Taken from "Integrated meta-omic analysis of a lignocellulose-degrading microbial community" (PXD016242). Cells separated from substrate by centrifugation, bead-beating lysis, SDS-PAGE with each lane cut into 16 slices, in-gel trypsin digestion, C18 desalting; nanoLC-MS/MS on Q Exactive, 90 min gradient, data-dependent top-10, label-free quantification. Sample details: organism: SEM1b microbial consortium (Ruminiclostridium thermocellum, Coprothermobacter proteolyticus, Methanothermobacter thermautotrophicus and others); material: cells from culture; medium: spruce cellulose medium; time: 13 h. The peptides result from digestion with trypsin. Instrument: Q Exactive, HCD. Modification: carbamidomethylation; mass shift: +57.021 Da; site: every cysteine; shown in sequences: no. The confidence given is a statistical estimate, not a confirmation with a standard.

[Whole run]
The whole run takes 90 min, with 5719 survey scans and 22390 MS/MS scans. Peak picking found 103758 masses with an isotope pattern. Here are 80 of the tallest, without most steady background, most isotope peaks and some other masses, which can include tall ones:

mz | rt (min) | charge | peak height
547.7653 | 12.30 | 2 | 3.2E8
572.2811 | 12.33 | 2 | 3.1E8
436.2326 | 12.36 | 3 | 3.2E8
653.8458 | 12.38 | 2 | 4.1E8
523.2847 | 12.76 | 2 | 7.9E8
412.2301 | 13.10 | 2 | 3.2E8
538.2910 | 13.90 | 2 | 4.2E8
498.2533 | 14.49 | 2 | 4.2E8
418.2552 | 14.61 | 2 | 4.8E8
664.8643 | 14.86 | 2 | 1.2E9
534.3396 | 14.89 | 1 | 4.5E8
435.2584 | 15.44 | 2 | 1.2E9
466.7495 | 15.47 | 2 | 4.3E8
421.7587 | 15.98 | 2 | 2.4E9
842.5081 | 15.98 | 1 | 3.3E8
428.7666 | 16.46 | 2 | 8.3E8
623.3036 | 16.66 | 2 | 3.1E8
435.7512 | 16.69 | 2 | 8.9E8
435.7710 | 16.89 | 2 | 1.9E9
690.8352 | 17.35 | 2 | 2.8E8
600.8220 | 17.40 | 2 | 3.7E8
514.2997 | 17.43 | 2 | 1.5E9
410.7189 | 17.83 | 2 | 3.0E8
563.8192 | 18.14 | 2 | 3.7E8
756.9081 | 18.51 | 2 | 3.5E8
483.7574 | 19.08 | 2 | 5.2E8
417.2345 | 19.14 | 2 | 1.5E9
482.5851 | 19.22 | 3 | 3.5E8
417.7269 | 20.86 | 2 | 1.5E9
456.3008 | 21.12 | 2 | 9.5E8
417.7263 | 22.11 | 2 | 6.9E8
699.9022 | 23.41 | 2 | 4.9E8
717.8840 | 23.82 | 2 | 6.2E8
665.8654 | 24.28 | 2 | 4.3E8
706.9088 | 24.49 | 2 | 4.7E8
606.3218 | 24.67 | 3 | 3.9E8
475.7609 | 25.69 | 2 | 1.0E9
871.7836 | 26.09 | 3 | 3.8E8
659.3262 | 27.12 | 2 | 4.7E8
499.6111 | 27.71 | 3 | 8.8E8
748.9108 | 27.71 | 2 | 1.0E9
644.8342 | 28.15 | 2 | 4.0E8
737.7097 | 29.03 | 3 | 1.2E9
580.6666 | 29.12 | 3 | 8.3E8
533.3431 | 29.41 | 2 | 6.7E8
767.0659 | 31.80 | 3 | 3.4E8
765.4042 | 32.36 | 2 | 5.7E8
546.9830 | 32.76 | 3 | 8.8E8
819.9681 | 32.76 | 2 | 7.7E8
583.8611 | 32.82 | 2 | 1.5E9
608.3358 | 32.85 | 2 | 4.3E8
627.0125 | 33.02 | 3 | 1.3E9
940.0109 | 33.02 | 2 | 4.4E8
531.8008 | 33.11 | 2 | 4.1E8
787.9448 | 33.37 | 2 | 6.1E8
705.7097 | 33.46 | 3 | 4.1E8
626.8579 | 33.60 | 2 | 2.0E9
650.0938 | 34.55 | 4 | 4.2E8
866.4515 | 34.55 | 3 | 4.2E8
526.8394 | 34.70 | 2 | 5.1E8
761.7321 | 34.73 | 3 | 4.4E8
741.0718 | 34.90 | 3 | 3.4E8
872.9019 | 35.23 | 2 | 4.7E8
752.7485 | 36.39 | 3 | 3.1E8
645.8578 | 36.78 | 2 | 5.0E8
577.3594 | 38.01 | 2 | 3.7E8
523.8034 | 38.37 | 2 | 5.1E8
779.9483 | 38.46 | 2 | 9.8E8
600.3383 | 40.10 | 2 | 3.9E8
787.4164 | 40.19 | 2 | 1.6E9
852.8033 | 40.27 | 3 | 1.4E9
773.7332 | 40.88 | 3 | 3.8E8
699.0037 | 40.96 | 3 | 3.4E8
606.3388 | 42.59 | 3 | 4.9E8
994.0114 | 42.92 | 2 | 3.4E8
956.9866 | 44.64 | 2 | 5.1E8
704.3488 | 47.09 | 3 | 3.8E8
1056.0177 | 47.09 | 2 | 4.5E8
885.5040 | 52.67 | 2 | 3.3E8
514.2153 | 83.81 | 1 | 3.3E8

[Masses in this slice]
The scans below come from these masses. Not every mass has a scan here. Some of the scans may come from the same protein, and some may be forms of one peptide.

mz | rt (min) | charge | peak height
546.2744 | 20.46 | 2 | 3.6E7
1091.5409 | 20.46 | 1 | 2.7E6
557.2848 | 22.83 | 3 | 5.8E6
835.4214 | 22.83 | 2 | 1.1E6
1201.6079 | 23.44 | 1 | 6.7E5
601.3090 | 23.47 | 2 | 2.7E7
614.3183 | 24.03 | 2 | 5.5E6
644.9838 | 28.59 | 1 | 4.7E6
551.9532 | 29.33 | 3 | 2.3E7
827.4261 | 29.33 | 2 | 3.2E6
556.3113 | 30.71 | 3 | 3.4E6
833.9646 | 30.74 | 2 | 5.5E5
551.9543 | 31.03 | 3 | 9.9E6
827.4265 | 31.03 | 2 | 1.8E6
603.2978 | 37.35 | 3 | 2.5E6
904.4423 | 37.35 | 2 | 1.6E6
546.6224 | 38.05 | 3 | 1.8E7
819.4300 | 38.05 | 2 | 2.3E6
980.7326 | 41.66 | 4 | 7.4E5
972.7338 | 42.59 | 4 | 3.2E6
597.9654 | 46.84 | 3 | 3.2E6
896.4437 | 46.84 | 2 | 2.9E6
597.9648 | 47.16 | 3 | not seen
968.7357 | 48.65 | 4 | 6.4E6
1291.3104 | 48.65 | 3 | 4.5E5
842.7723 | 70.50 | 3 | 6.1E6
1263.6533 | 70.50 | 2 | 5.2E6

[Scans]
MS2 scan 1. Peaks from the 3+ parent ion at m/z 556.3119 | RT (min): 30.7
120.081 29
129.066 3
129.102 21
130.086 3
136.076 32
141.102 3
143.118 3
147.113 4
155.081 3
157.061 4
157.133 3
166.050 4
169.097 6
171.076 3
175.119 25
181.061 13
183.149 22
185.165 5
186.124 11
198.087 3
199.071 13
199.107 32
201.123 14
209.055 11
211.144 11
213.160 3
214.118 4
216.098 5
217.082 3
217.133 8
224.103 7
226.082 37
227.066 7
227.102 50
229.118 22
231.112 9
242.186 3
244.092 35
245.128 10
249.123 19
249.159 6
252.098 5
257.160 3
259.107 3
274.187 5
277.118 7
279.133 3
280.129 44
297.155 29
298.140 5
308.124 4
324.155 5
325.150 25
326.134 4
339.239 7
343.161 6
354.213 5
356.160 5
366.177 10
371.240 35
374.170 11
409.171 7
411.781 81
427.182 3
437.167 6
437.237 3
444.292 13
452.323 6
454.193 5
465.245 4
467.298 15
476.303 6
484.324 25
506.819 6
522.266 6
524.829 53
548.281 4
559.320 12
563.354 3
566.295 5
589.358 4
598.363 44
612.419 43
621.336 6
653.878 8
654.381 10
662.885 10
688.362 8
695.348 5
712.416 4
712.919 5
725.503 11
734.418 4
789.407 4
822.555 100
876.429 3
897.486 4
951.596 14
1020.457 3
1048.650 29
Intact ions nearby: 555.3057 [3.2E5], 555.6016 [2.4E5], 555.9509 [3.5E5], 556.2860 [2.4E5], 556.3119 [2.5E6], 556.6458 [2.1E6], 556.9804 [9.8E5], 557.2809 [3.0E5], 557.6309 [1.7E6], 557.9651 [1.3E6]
Fragment annotation:
y1 +R	175.119
y2 +V	274.187
y3 +P	371.240
y3(2+)	186.124
y4 +I	484.324
y5 +K	612.419
y6 +I	725.503
y7 +P	822.555
y7(2+)	411.781
y8 +E	951.596
y8(2+)	476.303
y9 +P	1048.650
y9(2+)	524.829
y10(2+) +F	598.363
y11(2+) +E	662.885
y12(2+) +V	712.416
b2 +EN	244.092
b3 +V	343.161
y2-17	257.160
y3-17	354.213
y4-17	467.298
y10-18(2+)	589.358
y11-18(2+)	653.878
b2-18	226.082
b2-17	227.066
b3-18	325.150
b3-17	326.134
b4-18	454.193
b12-18(2+)	688.362
a2	216.098
int PI-28	183.149
int PE-28	199.107
int VE-28	201.123
int PI	211.144
int NV	214.118
int FP-28	217.133
int PE	227.102
int VE	229.118
int IK	242.186
int FP	245.128
int EF-28	249.123
int EF-18	259.107
int EF	277.118
int PEP	324.155
int PIK	339.239
int EFP-18	356.160
int EFP	374.170
int PEPI	437.237
int PIKI	452.323
imm. F	120.081
y11-18(2+) iso1	654.381
y12(2+) iso1	712.919
Possible identities: {"ENVEFPEPIKIPVR": 0.99}

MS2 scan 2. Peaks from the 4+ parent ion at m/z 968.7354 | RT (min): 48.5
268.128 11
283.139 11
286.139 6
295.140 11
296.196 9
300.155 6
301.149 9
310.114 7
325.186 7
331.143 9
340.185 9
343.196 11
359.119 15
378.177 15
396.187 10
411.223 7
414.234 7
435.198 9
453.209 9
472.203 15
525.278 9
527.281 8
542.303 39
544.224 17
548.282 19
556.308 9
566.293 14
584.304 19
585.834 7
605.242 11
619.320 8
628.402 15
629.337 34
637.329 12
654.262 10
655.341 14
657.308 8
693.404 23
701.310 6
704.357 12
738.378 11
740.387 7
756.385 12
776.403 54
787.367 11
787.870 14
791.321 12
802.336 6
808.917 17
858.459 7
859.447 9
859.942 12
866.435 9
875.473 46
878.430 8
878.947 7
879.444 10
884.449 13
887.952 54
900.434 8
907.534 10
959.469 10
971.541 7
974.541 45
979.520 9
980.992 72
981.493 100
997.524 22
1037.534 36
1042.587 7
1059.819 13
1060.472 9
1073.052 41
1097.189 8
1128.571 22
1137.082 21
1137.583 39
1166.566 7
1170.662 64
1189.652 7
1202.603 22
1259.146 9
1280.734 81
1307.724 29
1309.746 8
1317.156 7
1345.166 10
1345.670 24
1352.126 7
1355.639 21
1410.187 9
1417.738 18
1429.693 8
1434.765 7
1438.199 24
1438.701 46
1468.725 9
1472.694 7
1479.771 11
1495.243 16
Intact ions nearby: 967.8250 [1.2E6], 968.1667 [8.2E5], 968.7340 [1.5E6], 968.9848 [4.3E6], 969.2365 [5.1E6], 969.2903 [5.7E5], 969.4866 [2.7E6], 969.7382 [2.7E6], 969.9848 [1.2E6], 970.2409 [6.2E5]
Fragment annotation:
y5	542.303
y6 +S	629.337
y7 +F	776.403
y8 +V	875.473
y9 +V	974.541
y11 +PV	1170.662
y11(2+)	585.834
y12 +H	1307.724
y14 +GD	1479.771
y14(2+)	740.387
y15(2+) +H	808.917
y16(2+) +T	859.447
y17(2+) +G	887.952
y18(2+) +W	980.992
y19(2+) +I	1037.534
y20(2+) +A	1073.052
y21(2+) +Q	1137.082
y22(2+) +M	1202.603
y23(2+) +L	1259.146
y25(2+) +GD	1345.166
y27(2+) +GE	1438.199
b7	584.304
b8 +A	655.341
b9 +T	756.385
b10 +Q	884.449
b11 +I	997.524
b15	1355.639
b16 +L	1468.725
y5-17	525.278
y17-18(2+)	878.947
y17-17(2+)	879.444
y21-17(2+)	1128.571
y27-17(2+)	1429.693
b4-18	295.140
b5-18	396.187
b6-18	453.209
b7-18	566.293
b8-18	637.329
b9-18	738.378
b10-18	866.435
b11-18	979.520
b13-17	1166.566
a7	556.308
int PST-18	268.128
int ATQ-18	283.139
int PST	286.139
int PVV	296.196
int IGE	300.155
int ATQ	301.149
int HGD	310.114
int TQI-18	325.186
int MQA	331.143
int TQI	343.196
int GEGD	359.119
int LATQ	414.234
int PSTGLA	527.281
y16(2+) iso1	859.942
y18(2+) iso1	981.493
y21(2+) iso1	1137.583
y25(2+) iso1	1345.670
y27(2+) iso1	1438.701
Possible identities: {"AGPSTGLATQIGEGDLMQAIWGTHGDHPVVVFSPGNVR": 0.99}

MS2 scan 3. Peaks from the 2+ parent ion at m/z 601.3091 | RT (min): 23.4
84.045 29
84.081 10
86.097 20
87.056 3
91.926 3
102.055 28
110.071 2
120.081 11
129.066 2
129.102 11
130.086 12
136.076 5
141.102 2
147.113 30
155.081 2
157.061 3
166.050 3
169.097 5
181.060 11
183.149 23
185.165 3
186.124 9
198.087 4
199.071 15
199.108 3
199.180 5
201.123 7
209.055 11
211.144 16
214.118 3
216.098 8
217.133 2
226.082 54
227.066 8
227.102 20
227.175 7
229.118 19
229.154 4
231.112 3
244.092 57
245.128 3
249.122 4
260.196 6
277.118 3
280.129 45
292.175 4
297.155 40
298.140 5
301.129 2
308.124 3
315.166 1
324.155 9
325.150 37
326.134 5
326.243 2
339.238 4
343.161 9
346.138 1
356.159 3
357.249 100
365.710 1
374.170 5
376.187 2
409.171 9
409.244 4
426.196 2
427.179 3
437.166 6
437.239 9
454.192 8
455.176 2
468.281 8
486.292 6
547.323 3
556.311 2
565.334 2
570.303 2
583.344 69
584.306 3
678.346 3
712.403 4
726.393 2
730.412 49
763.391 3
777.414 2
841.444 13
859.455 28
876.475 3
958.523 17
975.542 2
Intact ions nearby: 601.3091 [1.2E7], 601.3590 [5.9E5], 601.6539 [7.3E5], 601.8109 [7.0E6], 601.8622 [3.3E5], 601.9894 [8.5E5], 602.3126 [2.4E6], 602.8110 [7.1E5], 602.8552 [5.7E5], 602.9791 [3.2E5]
Against scan 1, the neutral mass is about 465.31 Da lighter. The peaks in common include that scan's b2 and b3. Moved by the same mass: scan 1's y5 to 147.113 (y1 here), y6 to 260.196 (y2 here), y7 to 357.249 (y3 here), y8 to 486.292 (y4 here), y9 to 583.344 (y5 here).
Fragment annotation:
y1 +K	147.113
y2 +I	260.196
y3 +P	357.249
y4 +E	486.292
y5 +P	583.344
y5(2+)	292.175
y6 +F	730.412
y6(2+)	365.710
y7 +E	859.455
y8 +V	958.523
b2 +EN	244.092
b3 +V	343.161
y1-18	129.102
y1-17	130.086
y3-18	339.238
y4-18	468.281
y5-18	565.334
y6-18	712.403
y7-18	841.444
b2-18	226.082
b2-17	227.066
b3-18	325.150
b3-17	326.134
b4-18	454.192
b4-17	455.176
a1	102.055
a2	216.098
a3	315.166
int PI-28	183.149
int NV-28	186.124
int PE-28	199.108
int VE-28	201.123
int PI	211.144
int NV	214.118
int FP-28	217.133
int PE	227.102
int VE	229.118
int FP	245.128
int EF-28	249.122
int EF	277.118
int PEP	324.155
int EFP-18	356.159
int EFP	374.170
int VEF	376.187
int PEPI	437.239
imm. E-18	84.045
imm. K-17	84.081
imm. L/I	86.097
imm. N	87.056
imm. F	120.081
Possible identities: {"ENVEFPEPIK": 0.99}

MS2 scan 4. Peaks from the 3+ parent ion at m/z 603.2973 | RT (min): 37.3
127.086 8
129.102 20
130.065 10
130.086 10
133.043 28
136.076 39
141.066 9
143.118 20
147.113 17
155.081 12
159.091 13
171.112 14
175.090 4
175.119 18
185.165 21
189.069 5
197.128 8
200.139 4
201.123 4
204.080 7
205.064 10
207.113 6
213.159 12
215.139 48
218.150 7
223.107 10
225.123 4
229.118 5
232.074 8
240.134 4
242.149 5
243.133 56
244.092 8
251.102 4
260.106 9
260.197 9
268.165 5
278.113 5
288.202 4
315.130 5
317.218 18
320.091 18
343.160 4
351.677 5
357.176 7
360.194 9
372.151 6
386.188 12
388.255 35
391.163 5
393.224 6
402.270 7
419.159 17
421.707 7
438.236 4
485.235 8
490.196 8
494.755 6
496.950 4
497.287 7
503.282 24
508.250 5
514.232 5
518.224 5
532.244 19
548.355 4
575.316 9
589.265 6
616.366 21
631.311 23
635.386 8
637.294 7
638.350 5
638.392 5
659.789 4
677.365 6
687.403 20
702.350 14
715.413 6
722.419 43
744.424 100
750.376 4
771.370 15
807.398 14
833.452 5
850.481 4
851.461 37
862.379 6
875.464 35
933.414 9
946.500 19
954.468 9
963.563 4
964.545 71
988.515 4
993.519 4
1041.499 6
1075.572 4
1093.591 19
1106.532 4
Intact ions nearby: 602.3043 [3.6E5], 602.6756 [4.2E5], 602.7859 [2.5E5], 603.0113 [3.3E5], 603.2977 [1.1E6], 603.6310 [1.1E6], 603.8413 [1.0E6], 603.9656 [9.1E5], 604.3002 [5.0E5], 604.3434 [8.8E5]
Fragment annotation:
y1 +K	147.113
y2 +L	260.197
y3 +G	317.218
y4 +A	388.255
y5 +D	503.282
y6 +I	616.366
y7 +A	687.403
y8 +G	744.424
y9 +M	875.464
y9(2+)	438.236
y10 +A	946.500
y11 +C	1106.532
b2 +IV	213.159
b3 +M(+15.99)	360.194
b5 +GD	532.244
b6 +V	631.311
b7 +A	702.350
b8 +C	862.379
b9 +A	933.414
y1-18	129.102
y1-17	130.086
b5-18	514.232
b7-64	638.350
a2	185.165
int GAI	242.149
int DAG	244.092
int AMG	260.106
int M(+15.99)GD	320.091
int GDVA	343.160
int GAID	357.176
int VM(+15.99)GD	419.159
imm. C(cam)	133.043
Possible identities: {"IVM(+15.99)GDVACAMGAIDAGLK": 0.99}

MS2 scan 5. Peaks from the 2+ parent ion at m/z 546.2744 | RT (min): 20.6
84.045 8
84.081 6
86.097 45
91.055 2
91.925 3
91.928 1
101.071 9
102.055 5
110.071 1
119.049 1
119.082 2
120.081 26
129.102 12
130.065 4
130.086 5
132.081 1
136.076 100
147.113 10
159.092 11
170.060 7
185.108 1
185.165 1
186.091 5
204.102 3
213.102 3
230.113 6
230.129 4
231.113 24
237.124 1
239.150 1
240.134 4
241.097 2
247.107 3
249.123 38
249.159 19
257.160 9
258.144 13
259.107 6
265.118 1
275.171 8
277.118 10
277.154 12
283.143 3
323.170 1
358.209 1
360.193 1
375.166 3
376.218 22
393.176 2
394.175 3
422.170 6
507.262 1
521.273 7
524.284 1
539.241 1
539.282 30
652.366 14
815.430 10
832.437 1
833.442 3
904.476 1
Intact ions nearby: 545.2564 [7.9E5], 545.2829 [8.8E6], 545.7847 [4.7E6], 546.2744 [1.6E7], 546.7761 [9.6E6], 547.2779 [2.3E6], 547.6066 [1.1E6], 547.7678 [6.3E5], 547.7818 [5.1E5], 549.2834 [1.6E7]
Fragment annotation:
y1 +K	147.113
y2 +Q	275.171
y3 +T	376.218
y4 +Y	539.282
y5 +I	652.366
y6 +Y	815.430
b2 +EF	277.118
y1-18	129.102
y1-17	130.086
y2-18	257.160
y2-17	258.144
y3-18	358.209
y4-18	521.273
b2-18	259.107
b3-18	422.170
a1	102.055
a2	249.123
int TQ	230.113
int YT-28	237.124
int YT-18	247.107
int YI-28	249.159
int YT	265.118
int YI	277.154
int YTQ-18	375.166
int YTQ	393.176
imm. E-18	84.045
imm. K-17	84.081
imm. L/I	86.097
imm. Q	101.071
imm. F	120.081
imm. Y	136.076
Possible identities: {"EFYIYTQK": 0.99}

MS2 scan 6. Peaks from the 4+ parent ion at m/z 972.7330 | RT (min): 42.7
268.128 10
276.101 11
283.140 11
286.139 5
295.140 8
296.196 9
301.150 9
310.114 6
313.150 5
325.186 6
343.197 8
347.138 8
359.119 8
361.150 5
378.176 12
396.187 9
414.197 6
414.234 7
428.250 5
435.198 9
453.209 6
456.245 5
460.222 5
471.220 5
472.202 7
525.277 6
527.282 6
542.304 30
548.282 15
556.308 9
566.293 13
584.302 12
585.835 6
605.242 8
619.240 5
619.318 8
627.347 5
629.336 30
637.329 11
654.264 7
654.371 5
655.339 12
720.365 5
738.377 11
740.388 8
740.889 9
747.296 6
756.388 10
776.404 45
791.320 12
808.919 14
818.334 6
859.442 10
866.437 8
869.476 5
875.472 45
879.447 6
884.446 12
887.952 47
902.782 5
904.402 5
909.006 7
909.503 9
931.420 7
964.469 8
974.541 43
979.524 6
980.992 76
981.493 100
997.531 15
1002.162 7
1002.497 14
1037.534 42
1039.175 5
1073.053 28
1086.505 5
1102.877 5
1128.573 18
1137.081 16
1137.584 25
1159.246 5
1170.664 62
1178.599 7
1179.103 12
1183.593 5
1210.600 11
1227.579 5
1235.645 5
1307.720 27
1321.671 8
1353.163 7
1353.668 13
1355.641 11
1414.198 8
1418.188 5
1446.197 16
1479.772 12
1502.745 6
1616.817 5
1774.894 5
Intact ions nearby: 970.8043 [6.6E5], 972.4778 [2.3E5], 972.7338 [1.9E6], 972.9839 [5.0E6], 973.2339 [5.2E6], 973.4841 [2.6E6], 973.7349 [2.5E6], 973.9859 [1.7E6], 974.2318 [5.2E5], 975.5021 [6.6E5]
Compared with scan 2, the neutral mass is about 15.99 Da heavier. Recurring here: scan 2's y14(2+), y15(2+), y16(2+), y17(2+), y18(2+), y19(2+), y20(2+) and y21(2+). Shifted by that mass, divided by the ion's charge: that scan's y22(2+) to 1210.600, y25(2+) to 1353.163, y27(2+) to 1446.197.
Fragment annotation:
y5	542.304
y6 +S	629.336
y7 +F	776.404
y8 +V	875.472
y9 +V	974.541
y11 +PV	1170.664
y11(2+)	585.835
y12 +H	1307.720
y14 +GD	1479.772
y14(2+)	740.388
y15 +H	1616.817
y15(2+)	808.919
y16(2+) +T	859.442
y17 +G	1774.894
y17(2+)	887.952
y18(2+) +W	980.992
y19(2+) +I	1037.534
y20(2+) +A	1073.053
y21(2+) +Q	1137.081
y22(2+) +M(+15.99)	1210.600
y25(2+) +GDL	1353.163
y27(2+) +GE	1446.197
y27(3+)	964.469
y28(2+) +I	1502.745
y28(3+)	1002.162
b4	313.150
b5 +T	414.197
b6 +G	471.220
b7 +L	584.302
b8 +A	655.339
b9 +T	756.388
b10 +Q	884.446
b11 +I	997.531
b13 +GE	1183.593
b15 +GD	1355.641
y5-17	525.277
y21-17(2+)	1128.573
y22-64(2+)	1178.599
y27-64(2+)	1414.198
b4-18	295.140
b5-18	396.187
b6-18	453.209
b7-18	566.293
b8-18	637.329
b9-18	738.377
b10-18	866.437
b11-18	979.524
a7	556.308
a8	627.347
int PST-18	268.128
int M(+15.99)Q	276.101
int ATQ-18	283.140
int PST	286.139
int PVV	296.196
int ATQ	301.150
int HGD	310.114
int TQI-18	325.186
int TQI	343.197
int M(+15.99)QA	347.138
int GEGD	359.119
int LATQ	414.234
int PSTGL	456.245
int LM(+15.99)QA	460.222
int PSTGLA	527.282
y14(2+) iso1	740.889
y18(2+) iso1	981.493
y28(3+) iso1	1002.497
y21(2+) iso1	1137.584
y22-64(2+) iso1	1179.103
y25(2+) iso1	1353.668
Possible identities: {"AGPSTGLATQIGEGDLM(+15.99)QAIWGTHGDHPVVVFSPGNVR": 0.99}

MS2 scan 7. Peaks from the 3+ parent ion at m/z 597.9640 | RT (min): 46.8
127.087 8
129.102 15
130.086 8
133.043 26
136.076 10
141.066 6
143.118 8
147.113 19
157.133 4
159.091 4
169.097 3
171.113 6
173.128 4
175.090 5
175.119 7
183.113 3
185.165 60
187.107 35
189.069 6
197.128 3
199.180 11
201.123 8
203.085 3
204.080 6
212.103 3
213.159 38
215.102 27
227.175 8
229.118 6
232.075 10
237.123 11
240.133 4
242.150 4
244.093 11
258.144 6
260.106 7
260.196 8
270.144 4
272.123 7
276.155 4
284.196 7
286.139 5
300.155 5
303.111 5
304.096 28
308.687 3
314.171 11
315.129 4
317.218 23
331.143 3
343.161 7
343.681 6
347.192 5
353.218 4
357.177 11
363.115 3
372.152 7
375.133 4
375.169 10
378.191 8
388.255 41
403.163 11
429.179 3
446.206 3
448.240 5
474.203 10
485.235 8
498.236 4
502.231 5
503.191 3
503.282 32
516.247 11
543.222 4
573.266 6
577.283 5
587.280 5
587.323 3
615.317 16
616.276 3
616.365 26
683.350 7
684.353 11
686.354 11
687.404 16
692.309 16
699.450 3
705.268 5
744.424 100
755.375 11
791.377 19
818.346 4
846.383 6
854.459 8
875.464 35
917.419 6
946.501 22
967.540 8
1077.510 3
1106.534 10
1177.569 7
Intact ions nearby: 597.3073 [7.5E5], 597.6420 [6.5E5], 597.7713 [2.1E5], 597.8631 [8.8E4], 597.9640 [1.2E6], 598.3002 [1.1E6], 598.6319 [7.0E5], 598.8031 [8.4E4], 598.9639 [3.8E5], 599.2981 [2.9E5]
Against scan 4, the neutral mass is about 16.00 Da lighter. Shared peaks include that scan's y4, y5, y6, y7, y8, y9, y10 and y11. Moved by the same mass: scan 4's b5 to 516.247, b6 to 615.317, b7 to 686.354, b8 to 846.383, b9 to 917.419.
Fragment annotation:
y1 +K	147.113
y2 +L	260.196
y3 +G	317.218
y4 +A	388.255
y5 +D	503.282
y6 +I	616.365
y6(2+)	308.687
y7 +A	687.404
y8 +G	744.424
y9 +M	875.464
y10 +A	946.501
y11 +C	1106.534
y12 +A	1177.569
b2 +IV	213.159
b5 +MGD	516.247
b6 +V	615.317
b7 +A	686.354
b8 +C	846.383
b9 +A	917.419
y1-18	129.102
y1-17	130.086
b5-18	498.236
a2	185.165
a6	587.323
int VA-28	143.118
int VA	171.113
int AM-28	175.090
int DV-28	187.107
int MG	189.069
int ID-28	201.123
int AM	203.085
int AC-28	204.080
int DV	215.102
int ID	229.118
int AC	232.075
int GAI	242.150
int DAG	244.093
int AMG	260.106
int GDV	272.123
int DVA	286.139
int AID	300.155
int ACA	303.111
int MGD	304.096
int VAC	331.143
int GDVA	343.161
int GAID	357.177
int CAM	363.115
int VMGD	403.163
imm. C(cam)	133.043
Possible identities: {"IVMGDVACAMGAIDAGLK": 0.99}

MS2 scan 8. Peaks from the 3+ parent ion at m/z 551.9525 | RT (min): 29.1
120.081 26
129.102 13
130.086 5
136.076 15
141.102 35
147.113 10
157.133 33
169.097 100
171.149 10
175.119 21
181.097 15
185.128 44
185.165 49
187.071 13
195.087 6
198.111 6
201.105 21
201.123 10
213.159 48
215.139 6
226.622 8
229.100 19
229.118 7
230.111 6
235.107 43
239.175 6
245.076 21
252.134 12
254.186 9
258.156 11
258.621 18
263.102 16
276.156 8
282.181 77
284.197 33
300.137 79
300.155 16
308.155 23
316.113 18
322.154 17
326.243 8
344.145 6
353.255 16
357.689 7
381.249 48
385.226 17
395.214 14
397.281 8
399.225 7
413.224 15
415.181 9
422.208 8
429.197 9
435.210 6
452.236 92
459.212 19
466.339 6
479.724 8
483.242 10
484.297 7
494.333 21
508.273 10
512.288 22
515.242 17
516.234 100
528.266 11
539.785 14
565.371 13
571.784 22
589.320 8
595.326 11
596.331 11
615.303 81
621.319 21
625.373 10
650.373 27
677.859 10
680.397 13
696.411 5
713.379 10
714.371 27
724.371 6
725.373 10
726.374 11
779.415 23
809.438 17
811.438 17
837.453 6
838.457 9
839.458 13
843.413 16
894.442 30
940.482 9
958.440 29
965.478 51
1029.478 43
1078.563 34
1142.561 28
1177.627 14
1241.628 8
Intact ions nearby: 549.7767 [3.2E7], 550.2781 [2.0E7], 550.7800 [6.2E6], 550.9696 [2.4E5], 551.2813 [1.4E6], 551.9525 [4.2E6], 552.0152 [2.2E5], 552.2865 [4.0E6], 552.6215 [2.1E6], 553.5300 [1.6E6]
Fragment annotation:
y1 +R	175.119
y2 +M(+15.99)	322.154
y3 +H	459.212
y3(2+)	230.111
y4 +G	516.234
y4(2+)	258.621
y5 +V	615.303
y5(2+)	308.155
y6 +V	714.371
y6(2+)	357.689
y7 +E	843.413
y7(2+)	422.208
y8 +D	958.440
y8(2+)	479.724
y9 +A	1029.478
y9(2+)	515.242
y10 +L	1142.561
y10(2+)	571.784
y11 +V	1241.628
y11(2+)	621.319
y12(2+) +I	677.859
y13(2+) +A	713.379
y14(3+) +P	508.273
b2 +MP	229.100
b3 +A	300.137
b4 +I	413.224
b5 +V	512.288
b6 +L	625.373
b7 +A	696.411
b8 +D	811.438
b9 +E	940.482
y2-64	258.156
y3-64(2+)	198.111
y4-64	452.236
y4-64(2+)	226.622
y5-64(2+)	276.156
y6-64	650.373
y7-64	779.415
y8-64	894.442
y9-64	965.478
y9-64(2+)	483.242
y10-64	1078.563
y10-64(2+)	539.785
y11-64(2+)	589.320
b4-18	395.214
b12-18	1177.627
a2	201.105
a4	385.226
a5	484.297
int PAI	282.181
int AIV	284.197
int LAD	300.155
int ADE	316.113
int IVL	326.243
int DEV	344.145
int PAIV	381.249
int AIVL	397.281
int VLAD	399.225
int ADEV	415.181
int LADE	429.197
int PAIVL	494.333
int PAIVLA	565.371
Possible identities: {"MPAIVLADEVVGHM(+15.99)R": 0.99}

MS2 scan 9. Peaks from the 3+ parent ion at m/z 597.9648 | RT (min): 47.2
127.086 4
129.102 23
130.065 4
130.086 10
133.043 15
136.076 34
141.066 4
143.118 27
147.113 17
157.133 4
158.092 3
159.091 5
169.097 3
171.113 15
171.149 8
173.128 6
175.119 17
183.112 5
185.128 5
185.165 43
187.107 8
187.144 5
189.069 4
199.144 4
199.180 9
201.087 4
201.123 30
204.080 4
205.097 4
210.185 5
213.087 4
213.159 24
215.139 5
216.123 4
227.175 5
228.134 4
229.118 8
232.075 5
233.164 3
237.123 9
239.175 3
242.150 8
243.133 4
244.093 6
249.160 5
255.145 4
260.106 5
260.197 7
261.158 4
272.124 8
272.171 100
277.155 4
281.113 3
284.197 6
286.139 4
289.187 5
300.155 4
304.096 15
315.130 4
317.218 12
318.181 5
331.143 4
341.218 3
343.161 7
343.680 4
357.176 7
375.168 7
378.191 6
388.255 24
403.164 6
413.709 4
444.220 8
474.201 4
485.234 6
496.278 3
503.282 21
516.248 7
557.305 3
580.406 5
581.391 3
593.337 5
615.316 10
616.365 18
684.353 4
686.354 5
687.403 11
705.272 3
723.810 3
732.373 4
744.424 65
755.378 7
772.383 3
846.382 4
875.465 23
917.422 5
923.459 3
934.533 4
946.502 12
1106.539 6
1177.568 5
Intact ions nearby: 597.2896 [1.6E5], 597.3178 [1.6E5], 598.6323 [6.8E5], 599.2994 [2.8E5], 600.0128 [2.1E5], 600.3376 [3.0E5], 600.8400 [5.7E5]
The same precursor as scan 7 and at about the same time. Shared peaks include scan 7's y5, y6, y7, y8, y9, y10, y11 and y12.
Fragment annotation:
y1 +K	147.113
y2 +L	260.197
y3 +G	317.218
y4 +A	388.255
y5 +D	503.282
y6 +I	616.365
y7 +A	687.403
y8 +G	744.424
y9 +M	875.465
y10 +A	946.502
y11 +C	1106.539
y12 +A	1177.568
b2 +IV	213.159
b5 +MGD	516.248
b6 +V	615.316
b7 +A	686.354
b8 +C	846.382
b9 +A	917.422
y1-18	129.102
y1-17	130.086
a2	185.165
int GAI	242.150
int DAG	244.093
int AMG	260.106
int GDV	272.124
int DVA	286.139
int AID	300.155
int MGD	304.096
int VAC	331.143
int GDVA	343.161
int GAID	357.176
int VMGD	403.164
imm. C(cam)	133.043
Possible identities: {"IVMGDVACAMGAIDAGLK": 0.99}

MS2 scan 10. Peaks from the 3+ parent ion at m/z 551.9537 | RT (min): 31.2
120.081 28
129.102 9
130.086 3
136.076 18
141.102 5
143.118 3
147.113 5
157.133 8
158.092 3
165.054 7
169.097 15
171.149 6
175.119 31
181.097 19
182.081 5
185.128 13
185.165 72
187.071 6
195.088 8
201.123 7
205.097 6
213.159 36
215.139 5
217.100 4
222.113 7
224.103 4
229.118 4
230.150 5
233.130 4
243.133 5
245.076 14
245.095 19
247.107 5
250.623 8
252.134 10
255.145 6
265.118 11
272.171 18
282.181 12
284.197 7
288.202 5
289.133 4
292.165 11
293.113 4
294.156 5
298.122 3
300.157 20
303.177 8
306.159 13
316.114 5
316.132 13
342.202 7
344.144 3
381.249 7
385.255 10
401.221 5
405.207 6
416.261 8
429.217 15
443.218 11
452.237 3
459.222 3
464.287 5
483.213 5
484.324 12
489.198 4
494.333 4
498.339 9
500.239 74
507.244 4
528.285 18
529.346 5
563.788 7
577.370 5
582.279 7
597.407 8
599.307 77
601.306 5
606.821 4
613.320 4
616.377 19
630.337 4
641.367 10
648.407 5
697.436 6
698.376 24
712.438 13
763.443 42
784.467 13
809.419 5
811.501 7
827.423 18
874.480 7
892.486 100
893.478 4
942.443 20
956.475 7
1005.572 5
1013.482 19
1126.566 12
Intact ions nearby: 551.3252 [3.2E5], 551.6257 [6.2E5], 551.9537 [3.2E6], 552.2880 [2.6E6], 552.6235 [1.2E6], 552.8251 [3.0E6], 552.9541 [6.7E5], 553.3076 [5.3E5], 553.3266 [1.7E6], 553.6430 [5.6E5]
Fragment annotation:
y1 +R	175.119
y2 +M	306.159
y3 +H	443.218
y3(2+)	222.113
y4 +G	500.239
y4(2+)	250.623
y5 +V	599.307
y5(2+)	300.157
y6 +V	698.376
y8 +DE	942.443
y9 +A	1013.482
y9(2+)	507.244
y10 +L	1126.566
y10(2+)	563.788
y11(2+) +V	613.320
b2 +M(+15.99)P	245.095
b3 +A	316.132
b4 +I	429.217
b5 +V	528.285
b6 +L	641.367
b9 +ADE	956.475
y1-17	158.092
y2-17	289.133
y4-17	483.213
y5-17	582.279
y7-18(2+)	405.207
b2-64	181.097
b3-64	252.134
b3-18	298.122
b5-64	464.287
b6-64	577.370
b7-64	648.407
b8-18	809.419
a2	217.100
a4	401.221
precursor(2+)	827.423
int PAI	282.181
int AIV	284.197
int VGH	294.156
int ADE	316.114
int DEV	344.144
int PAIV	381.249
int PAIVL	494.333
Possible identities: {"M(+15.99)PAIVLADEVVGHMR": 0.99}

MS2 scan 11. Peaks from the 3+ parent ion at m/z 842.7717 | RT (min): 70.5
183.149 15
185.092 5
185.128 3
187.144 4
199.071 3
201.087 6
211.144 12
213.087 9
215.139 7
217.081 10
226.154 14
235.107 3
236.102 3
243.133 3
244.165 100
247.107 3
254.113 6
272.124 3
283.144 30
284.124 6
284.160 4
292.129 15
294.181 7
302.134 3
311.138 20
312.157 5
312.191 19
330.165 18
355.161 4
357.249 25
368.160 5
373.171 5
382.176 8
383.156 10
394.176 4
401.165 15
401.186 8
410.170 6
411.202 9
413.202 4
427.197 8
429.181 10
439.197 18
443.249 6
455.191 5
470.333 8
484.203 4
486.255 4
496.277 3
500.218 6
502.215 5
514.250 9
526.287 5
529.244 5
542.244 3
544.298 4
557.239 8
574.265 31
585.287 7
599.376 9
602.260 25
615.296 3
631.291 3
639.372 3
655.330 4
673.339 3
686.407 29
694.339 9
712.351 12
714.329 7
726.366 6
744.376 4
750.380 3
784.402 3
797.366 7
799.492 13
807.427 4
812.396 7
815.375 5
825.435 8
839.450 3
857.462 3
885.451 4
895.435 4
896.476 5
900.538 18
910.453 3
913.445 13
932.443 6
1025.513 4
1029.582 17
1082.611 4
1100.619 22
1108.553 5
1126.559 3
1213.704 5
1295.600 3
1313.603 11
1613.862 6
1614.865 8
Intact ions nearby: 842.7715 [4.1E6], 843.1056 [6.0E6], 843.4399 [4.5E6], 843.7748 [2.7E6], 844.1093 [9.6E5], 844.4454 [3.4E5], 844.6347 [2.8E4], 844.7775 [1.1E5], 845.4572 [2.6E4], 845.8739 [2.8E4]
Fragment annotation:
y2 +PK	244.165
y3 +L	357.249
y4 +L	470.333
y5 +E	599.376
y6 +S	686.407
y7 +L	799.492
y8 +T	900.538
y9 +E	1029.582
y10 +A	1100.619
y11 +I	1213.704
y15	1613.862
y15(2+)	807.427
b2 +FY	311.138
b3 +A	382.176
b4 +G	439.197
b5 +Y	602.260
b7 +PI	812.396
b8 +T	913.445
b12	1313.603
y2-18	226.154
y10-18	1082.611
b8-18	895.435
b12-18	1295.600
a2	283.144
a4	411.202
a5	574.265
a7	784.402
a8	885.451
int PI-28	183.149
int PS	185.092
int IA	185.128
int IT-28	187.144
int SE-18	199.071
int AE	201.087
int PI	211.144
int IT	215.139
int SE	217.081
int YA	235.107
int EI	243.133
int PSS-18	254.113
int PSS	272.124
int AET-18	284.124
int YAG	292.129
int PIT-18	294.181
int AET	302.134
int SEI-18	312.157
int PIT	312.191
int SEI	330.165
int TPSS	373.171
int PSSE	401.165
int LSEL	443.249
int YAGY	455.191
int PITPS	496.277
int PSSEI	514.250
int PSSEIA	585.287
y15 iso1	1614.865
Possible identities: {"FYAGYPITPSSEIAETLSELLPK": 0.99}

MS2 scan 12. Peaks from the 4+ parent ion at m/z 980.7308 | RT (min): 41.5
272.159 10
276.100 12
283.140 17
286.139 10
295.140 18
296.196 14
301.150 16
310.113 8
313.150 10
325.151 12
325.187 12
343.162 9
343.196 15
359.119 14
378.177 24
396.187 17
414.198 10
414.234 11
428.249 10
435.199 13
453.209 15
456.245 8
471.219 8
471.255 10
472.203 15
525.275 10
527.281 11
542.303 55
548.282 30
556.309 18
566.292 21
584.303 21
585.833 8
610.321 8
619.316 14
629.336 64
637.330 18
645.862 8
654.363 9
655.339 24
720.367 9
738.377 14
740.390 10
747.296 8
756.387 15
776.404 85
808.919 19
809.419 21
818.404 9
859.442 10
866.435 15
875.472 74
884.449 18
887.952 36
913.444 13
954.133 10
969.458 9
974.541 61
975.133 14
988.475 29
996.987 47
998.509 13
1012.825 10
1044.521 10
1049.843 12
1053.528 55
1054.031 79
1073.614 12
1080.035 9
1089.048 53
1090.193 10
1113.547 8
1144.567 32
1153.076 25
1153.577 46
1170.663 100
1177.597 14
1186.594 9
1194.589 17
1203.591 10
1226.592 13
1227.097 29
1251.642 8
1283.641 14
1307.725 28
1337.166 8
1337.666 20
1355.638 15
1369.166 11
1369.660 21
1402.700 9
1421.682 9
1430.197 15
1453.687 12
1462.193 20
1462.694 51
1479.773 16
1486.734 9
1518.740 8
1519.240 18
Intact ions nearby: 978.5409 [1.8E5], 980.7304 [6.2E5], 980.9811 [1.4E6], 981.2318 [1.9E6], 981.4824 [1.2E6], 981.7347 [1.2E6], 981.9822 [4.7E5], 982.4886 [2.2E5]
Against scan 6, the neutral mass is about 31.99 Da heavier. Recurring here: that scan's y11, y11(2+), y12, y14, y14(2+), y15(2+), y16(2+) and y17(2+). Moved by the same mass, divided by the ion's charge: that scan's y18(2+) to 996.987, y19(2+) to 1053.528, y20(2+) to 1089.048, y21(2+) to 1153.076, y22(2+) to 1226.592.
Fragment annotation:
y5	542.303
y6 +S	629.336
y7 +F	776.404
y8 +V	875.472
y9 +V	974.541
y10 +V	1073.614
y11 +P	1170.663
y11(2+)	585.833
y12 +H	1307.725
y12(2+)	654.363
y14 +GD	1479.773
y14(2+)	740.390
y15(2+) +H	808.919
y16(2+) +T	859.442
y17(2+) +G	887.952
y18(2+) +W(+31.99)	996.987
y19(2+) +I	1053.528
y20(2+) +A	1089.048
y21(2+) +Q	1153.076
y22(2+) +M(+15.99)	1226.592
y25(2+) +GDL	1369.166
y27(2+) +GE	1462.193
y27(3+)	975.133
y28(2+) +I	1518.740
y28(3+)	1012.825
b4	313.150
b5 +T	414.198
b6 +G	471.219
b7 +L	584.303
b8 +A	655.339
b9 +T	756.387
b10 +Q	884.449
b15	1355.638
y5-17	525.275
y18-17(2+)	988.475
y19-18(2+)	1044.521
y20-18(2+)	1080.035
y21-17(2+)	1144.567
y22-64(2+)	1194.589
y25-64(2+)	1337.166
y27-64(2+)	1430.197
y27-17(2+)	1453.687
y28-64(2+)	1486.734
b4-18	295.140
b5-18	396.187
b6-18	453.209
b7-18	566.292
b8-18	637.330
b9-18	738.377
b10-18	866.435
a7	556.309
int TGL	272.159
int M(+15.99)Q	276.100
int ATQ-18	283.140
int PST	286.139
int PVV	296.196
int ATQ	301.150
int HGD	310.113
int TQI-18	325.187
int GPST	343.162
int TQI	343.196
int GEGD	359.119
int LATQ	414.234
int PSTGL	456.245
int PSTGLA	527.281
y15(2+) iso1	809.419
y19(2+) iso1	1054.031
y21(2+) iso1	1153.577
y22(2+) iso1	1227.097
y25-64(2+) iso1	1337.666
y25(2+) iso1	1369.660
y27(2+) iso1	1462.694
y28(2+) iso1	1519.240
Possible identities: {"AGPSTGLATQIGEGDLM(+15.99)QAIW(+31.99)GTHGDHPVVVFSPGNVR": 0.90}

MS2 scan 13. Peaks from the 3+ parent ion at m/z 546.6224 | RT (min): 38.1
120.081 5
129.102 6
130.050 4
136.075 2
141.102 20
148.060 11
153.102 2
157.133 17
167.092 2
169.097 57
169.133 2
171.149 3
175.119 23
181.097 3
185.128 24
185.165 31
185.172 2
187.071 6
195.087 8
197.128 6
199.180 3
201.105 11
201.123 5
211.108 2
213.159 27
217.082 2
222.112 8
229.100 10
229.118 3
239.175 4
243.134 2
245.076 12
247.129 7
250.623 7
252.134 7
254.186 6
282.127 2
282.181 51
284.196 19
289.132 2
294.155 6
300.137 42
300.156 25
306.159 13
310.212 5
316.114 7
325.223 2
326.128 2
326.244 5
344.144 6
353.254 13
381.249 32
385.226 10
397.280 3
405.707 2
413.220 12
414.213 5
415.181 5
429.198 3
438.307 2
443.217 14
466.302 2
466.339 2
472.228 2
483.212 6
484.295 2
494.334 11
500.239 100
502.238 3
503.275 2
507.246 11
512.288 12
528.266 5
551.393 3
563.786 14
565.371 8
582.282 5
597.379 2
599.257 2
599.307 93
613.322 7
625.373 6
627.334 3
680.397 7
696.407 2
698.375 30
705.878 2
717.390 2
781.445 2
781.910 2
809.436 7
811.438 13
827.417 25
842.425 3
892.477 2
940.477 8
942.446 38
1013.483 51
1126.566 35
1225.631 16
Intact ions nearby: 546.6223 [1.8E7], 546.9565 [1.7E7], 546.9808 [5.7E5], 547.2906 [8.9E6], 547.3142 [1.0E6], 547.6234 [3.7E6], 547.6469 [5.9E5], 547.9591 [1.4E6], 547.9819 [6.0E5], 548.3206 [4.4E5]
Relative to scan 8, the neutral mass is about 15.99 Da lighter. Recurring here: scan 8's b3, b4, b5, b6, b7, b8, b9 and y1. Moved by the same mass, divided by the ion's charge: that scan's y2 to 306.159, y3 to 443.217, y3(2+) to 222.112, y4 to 500.239, y4(2+) to 250.623.
Fragment annotation:
y1 +R	175.119
y2 +M	306.159
y3 +H	443.217
y3(2+)	222.112
y4 +G	500.239
y4(2+)	250.623
y5 +V	599.307
y5(2+)	300.156
y6 +V	698.375
y7 +E	827.417
y7(2+)	414.213
y8 +D	942.446
y9 +A	1013.483
y9(2+)	507.246
y10 +L	1126.566
y10(2+)	563.786
y11 +V	1225.631
y11(2+)	613.322
b2 +MP	229.100
b3 +A	300.137
b4 +I	413.220
b5 +V	512.288
b6 +L	625.373
b7 +A	696.407
b8 +D	811.438
b9 +E	940.477
y2-17	289.132
y4-17	483.212
y5-17	582.282
b3-18	282.127
a2	201.105
a4	385.226
a5	484.295
a6	597.379
int PA-28	141.102
int AI-28	157.133
int GH-28	167.092
int PA	169.097
int AI	185.128
int IV-28	185.165
int AD	187.071
int GH	195.087
int EV-28	201.123
int EV-18	211.108
int IV	213.159
int DE-28	217.082
int EV	229.118
int DE	245.076
int PAI	282.181
int AIV	284.196
int VGH	294.155
int ADE	316.114
int GHM	326.128
int IVL	326.244
int DEV	344.144
int PAIV	381.249
int AIVL	397.280
int ADEV	415.181
int LADE	429.198
int PAIVL	494.334
int PAIVLA	565.371
Possible identities: {"MPAIVLADEVVGHMR": 0.99}

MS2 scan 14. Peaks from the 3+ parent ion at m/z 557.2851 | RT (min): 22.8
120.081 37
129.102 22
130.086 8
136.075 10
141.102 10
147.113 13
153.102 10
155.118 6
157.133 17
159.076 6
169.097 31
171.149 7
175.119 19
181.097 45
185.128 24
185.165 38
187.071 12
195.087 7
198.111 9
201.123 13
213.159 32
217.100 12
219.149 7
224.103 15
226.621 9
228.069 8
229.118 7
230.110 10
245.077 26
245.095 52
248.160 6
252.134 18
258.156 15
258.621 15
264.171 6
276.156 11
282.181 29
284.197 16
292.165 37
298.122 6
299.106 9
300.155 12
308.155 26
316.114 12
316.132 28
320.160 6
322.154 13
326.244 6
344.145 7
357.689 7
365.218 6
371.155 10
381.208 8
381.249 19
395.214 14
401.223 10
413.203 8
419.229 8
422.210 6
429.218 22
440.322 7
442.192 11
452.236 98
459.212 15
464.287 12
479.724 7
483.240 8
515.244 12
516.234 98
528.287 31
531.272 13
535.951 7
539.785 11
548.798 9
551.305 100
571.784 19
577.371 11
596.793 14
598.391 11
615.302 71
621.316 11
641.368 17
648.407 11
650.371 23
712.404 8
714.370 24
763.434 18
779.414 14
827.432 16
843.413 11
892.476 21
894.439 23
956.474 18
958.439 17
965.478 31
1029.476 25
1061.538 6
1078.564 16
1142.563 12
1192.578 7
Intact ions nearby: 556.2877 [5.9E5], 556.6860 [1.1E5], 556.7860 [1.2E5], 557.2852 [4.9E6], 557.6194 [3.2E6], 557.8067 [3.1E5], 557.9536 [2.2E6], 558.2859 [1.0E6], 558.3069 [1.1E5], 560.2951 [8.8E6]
Relative to scan 10, this peptide measures about 15.99 Da heavier. The peaks in common include that scan's b2, b3, b4, b5, b6, b9 and y1. Moved by the same mass, divided by the ion's charge: scan 10's y2 to 322.154, y3 to 459.212, y3(2+) to 230.110, y4 to 516.234, y4(2+) to 258.621.
Fragment annotation:
y1 +R	175.119
y2 +M(+15.99)	322.154
y3 +H	459.212
y3(2+)	230.110
y4 +G	516.234
y4(2+)	258.621
y5 +V	615.302
y5(2+)	308.155
y6 +V	714.370
y6(2+)	357.689
y7 +E	843.413
y7(2+)	422.210
y8 +D	958.439
y8(2+)	479.724
y9 +A	1029.476
y9(2+)	515.244
y10 +L	1142.563
y10(2+)	571.784
y11(2+) +V	621.316
b2 +M(+15.99)P	245.095
b3 +A	316.132
b4 +I	429.218
b5 +V	528.287
b6 +L	641.368
b7 +A	712.404
b8 +D	827.432
b9 +E	956.474
y2-64	258.156
y3-64	395.214
y3-64(2+)	198.111
y4-64	452.236
y4-64(2+)	226.621
y5-64	551.305
y5-64(2+)	276.156
y6-64	650.371
y7-64	779.414
y7-18(2+)	413.203
y8-64	894.439
y9-64	965.478
y9-64(2+)	483.240
y10-64	1078.564
y10-64(2+)	539.785
b2-64	181.097
b3-64	252.134
b3-18	298.122
b4-64	365.218
b5-64	464.287
b6-64	577.371
b7-64	648.407
b8-64	763.434
b9-64	892.476
a2	217.100
a4	401.223
precursor-64(3+)	535.951
int PAI	282.181
int AIV	284.197
int LAD	300.155
int ADE	316.114
int IVL	326.244
int DEV	344.145
int PAIV	381.249
Possible identities: {"M(+15.99)PAIVLADEVVGHM(+15.99)R": 0.98}

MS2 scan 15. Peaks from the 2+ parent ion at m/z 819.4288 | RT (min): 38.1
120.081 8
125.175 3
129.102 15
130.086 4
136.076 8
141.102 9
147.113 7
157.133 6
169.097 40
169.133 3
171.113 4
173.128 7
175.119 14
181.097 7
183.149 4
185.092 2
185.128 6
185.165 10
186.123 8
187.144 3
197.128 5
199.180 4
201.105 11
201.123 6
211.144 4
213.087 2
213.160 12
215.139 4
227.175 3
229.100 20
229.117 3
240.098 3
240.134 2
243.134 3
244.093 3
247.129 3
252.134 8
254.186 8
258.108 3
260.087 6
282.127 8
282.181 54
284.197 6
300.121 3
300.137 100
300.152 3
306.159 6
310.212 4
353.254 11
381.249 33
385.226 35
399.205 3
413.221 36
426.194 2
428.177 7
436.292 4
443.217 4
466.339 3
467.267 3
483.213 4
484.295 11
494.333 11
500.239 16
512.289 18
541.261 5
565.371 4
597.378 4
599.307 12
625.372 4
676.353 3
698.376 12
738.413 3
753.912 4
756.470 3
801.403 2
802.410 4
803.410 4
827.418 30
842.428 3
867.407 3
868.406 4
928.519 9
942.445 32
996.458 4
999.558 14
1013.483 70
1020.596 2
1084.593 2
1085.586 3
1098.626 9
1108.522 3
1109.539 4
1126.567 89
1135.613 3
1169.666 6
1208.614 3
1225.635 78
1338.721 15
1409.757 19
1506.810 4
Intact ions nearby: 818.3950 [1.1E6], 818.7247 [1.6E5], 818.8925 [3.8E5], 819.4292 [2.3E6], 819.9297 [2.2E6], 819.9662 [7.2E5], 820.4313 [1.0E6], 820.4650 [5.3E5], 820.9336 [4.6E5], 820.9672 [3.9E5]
The same neutral mass as scan 13, in a different charge state and at about the same time. Recurring here: that scan's y4, y5, y6, y7, y8, y9, y10 and y11.
Fragment annotation:
y1 +R	175.119
y2 +M	306.159
y3 +H	443.217
y4 +G	500.239
y5 +V	599.307
y6 +V	698.376
y7 +E	827.418
y8 +D	942.445
y9 +A	1013.483
y10 +L	1126.567
y11 +V	1225.635
y12 +I	1338.721
y13 +A	1409.757
y14 +P	1506.810
y14(2+)	753.912
b2 +MP	229.100
b3 +A	300.137
b4 +I	413.221
b5 +V	512.289
b6 +L	625.372
y3-17	426.194
y4-17	483.213
y9-17	996.458
y10-17	1109.539
y11-17	1208.614
b3-18	282.127
a2	201.105
a4	385.226
a5	484.295
a6	597.378
int PA-28	141.102
int AI-28	157.133
int PA	169.097
int AI	185.128
int IV-28	185.165
int EV-28	201.123
int IV	213.160
int EV	229.117
int PAI	282.181
int AIV	284.197
int PAIV	381.249
int PAIVL	494.333
int PAIVLA	565.371
Possible identities: {"MPAIVLADEVVGHMR": 0.99}
Probably co-isolated: LLDQAVAGDNIGALLR/2 at m/z 819.96, with b2 227.175, y7 756.470, y9 928.519, y10 999.558, y11 1098.626, y12 1169.666

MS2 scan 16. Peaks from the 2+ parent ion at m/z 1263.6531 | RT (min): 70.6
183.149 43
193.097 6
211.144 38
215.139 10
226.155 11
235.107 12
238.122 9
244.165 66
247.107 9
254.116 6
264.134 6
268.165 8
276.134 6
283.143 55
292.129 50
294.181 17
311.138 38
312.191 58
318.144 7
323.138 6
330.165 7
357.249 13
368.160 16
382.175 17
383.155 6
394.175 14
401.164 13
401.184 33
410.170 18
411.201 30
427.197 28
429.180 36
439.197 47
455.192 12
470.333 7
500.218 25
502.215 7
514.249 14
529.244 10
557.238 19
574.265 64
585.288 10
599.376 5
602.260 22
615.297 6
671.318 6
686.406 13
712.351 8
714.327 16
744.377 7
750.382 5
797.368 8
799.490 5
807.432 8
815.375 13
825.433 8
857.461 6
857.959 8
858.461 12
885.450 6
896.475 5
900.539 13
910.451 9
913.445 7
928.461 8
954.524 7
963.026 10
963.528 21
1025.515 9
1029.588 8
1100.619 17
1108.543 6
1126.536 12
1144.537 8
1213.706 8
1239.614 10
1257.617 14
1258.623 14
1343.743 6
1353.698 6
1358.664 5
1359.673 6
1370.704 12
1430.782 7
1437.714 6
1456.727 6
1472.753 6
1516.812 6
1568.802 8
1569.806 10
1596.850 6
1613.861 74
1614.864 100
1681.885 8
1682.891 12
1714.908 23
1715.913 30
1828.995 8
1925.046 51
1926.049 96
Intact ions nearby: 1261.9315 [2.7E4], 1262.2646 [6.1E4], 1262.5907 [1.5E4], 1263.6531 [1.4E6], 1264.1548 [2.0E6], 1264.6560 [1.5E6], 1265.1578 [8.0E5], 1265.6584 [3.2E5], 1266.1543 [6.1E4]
The same neutral mass as scan 11, at another charge and at about the same time. The peaks in common include scan 11's y6, y7, y8, y9, y10, y11, y15 and y15(2+).
Fragment annotation:
y2 +PK	244.165
y3 +L	357.249
y4 +L	470.333
y5 +E	599.376
y6 +S	686.406
y7 +L	799.490
y8 +T	900.539
y9 +E	1029.588
y10 +A	1100.619
y11 +I	1213.706
y14 +SSE	1516.812
y15 +P	1613.861
y15(2+)	807.432
y16 +T	1714.908
y16(2+)	857.959
y18 +PI	1925.046
y18(2+)	963.026
b2 +FY	311.138
b3 +A	382.175
b4 +G	439.197
b5 +Y	602.260
b8 +PIT	913.445
y2-18	226.155
a2	283.143
a4	411.201
a5	574.265
a8	885.450
int YAG	292.129
int PIT-18	294.181
int PIT	312.191
int GYP	318.144
int SEI	330.165
int PSSE	401.164
int YAGY	455.192
int PSSEI	514.249
int PSSEIA	585.288
y16(2+) iso1	858.461
y18(2+) iso1	963.528
y15 iso1	1614.864
y16 iso1	1715.913
y18 iso1	1926.049
Possible identities: {"FYAGYPITPSSEIAETLSELLPK": 0.99}

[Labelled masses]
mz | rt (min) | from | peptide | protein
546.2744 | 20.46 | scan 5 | EFYIYTQK | OorA subunit of 2-oxoglutarate:acceptor oxidoreductase (B5Y9E3)
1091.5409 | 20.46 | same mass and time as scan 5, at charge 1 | EFYIYTQK | OorA subunit of 2-oxoglutarate:acceptor oxidoreductase (B5Y9E3)
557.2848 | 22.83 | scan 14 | M(+15.99)PAIVLADEVVGHM(+15.99)R | OorA subunit of 2-oxoglutarate:acceptor oxidoreductase (B5Y9E3)
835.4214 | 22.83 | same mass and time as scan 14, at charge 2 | M(+15.99)PAIVLADEVVGHM(+15.99)R | OorA subunit of 2-oxoglutarate:acceptor oxidoreductase (B5Y9E3)
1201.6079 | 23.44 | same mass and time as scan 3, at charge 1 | ENVEFPEPIK | OorA subunit of 2-oxoglutarate:acceptor oxidoreductase (B5Y9E3)
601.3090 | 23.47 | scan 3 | ENVEFPEPIK | OorA subunit of 2-oxoglutarate:acceptor oxidoreductase (B5Y9E3)
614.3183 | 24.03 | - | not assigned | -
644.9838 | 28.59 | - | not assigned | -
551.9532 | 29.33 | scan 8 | MPAIVLADEVVGHM(+15.99)R | OorA subunit of 2-oxoglutarate:acceptor oxidoreductase (B5Y9E3)
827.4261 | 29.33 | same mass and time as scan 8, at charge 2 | MPAIVLADEVVGHM(+15.99)R | OorA subunit of 2-oxoglutarate:acceptor oxidoreductase (B5Y9E3)
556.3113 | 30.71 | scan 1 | ENVEFPEPIKIPVR | OorA subunit of 2-oxoglutarate:acceptor oxidoreductase (B5Y9E3)
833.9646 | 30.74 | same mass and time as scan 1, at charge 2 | ENVEFPEPIKIPVR | OorA subunit of 2-oxoglutarate:acceptor oxidoreductase (B5Y9E3)
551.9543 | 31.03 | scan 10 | M(+15.99)PAIVLADEVVGHMR | OorA subunit of 2-oxoglutarate:acceptor oxidoreductase (B5Y9E3)
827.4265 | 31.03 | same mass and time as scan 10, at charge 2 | M(+15.99)PAIVLADEVVGHMR | OorA subunit of 2-oxoglutarate:acceptor oxidoreductase (B5Y9E3)
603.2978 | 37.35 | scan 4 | IVM(+15.99)GDVACAMGAIDAGLK | OorA subunit of 2-oxoglutarate:acceptor oxidoreductase (B5Y9E3)
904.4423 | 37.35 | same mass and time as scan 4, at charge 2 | IVM(+15.99)GDVACAMGAIDAGLK | OorA subunit of 2-oxoglutarate:acceptor oxidoreductase (B5Y9E3)
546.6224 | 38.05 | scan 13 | MPAIVLADEVVGHMR | OorA subunit of 2-oxoglutarate:acceptor oxidoreductase (B5Y9E3)
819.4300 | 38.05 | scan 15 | MPAIVLADEVVGHMR | OorA subunit of 2-oxoglutarate:acceptor oxidoreductase (B5Y9E3)
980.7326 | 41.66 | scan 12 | AGPSTGLATQIGEGDLM(+15.99)QAIW(+31.99)GTHGDHPVVVFSPGNVR | OorA subunit of 2-oxoglutarate:acceptor oxidoreductase (B5Y9E3)
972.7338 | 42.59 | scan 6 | AGPSTGLATQIGEGDLM(+15.99)QAIWGTHGDHPVVVFSPGNVR | OorA subunit of 2-oxoglutarate:acceptor oxidoreductase (B5Y9E3)
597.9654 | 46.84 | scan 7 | IVMGDVACAMGAIDAGLK | OorA subunit of 2-oxoglutarate:acceptor oxidoreductase (B5Y9E3)
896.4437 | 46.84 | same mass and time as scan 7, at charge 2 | IVMGDVACAMGAIDAGLK | OorA subunit of 2-oxoglutarate:acceptor oxidoreductase (B5Y9E3)
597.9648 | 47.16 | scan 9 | IVMGDVACAMGAIDAGLK | OorA subunit of 2-oxoglutarate:acceptor oxidoreductase (B5Y9E3)
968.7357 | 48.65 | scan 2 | AGPSTGLATQIGEGDLMQAIWGTHGDHPVVVFSPGNVR | OorA subunit of 2-oxoglutarate:acceptor oxidoreductase (B5Y9E3)
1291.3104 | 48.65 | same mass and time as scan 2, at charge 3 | AGPSTGLATQIGEGDLMQAIWGTHGDHPVVVFSPGNVR | OorA subunit of 2-oxoglutarate:acceptor oxidoreductase (B5Y9E3)
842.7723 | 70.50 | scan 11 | FYAGYPITPSSEIAETLSELLPK | OorA subunit of 2-oxoglutarate:acceptor oxidoreductase (B5Y9E3)
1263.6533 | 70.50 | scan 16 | FYAGYPITPSSEIAETLSELLPK | OorA subunit of 2-oxoglutarate:acceptor oxidoreductase (B5Y9E3)

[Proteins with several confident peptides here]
- Scans 1, 2, 3, 4, 5, 6, 7, 8, 9, 10, 11, 12, 13, 14, 15 and 16: 7 peptides of OorA subunit of 2-oxoglutarate:acceptor oxidoreductase (COPRO5265_1079, B5Y9E3, Coprothermobacter proteolyticus). These scans cover residues 4-44, 106-151 and 161-189 of its 374 residues.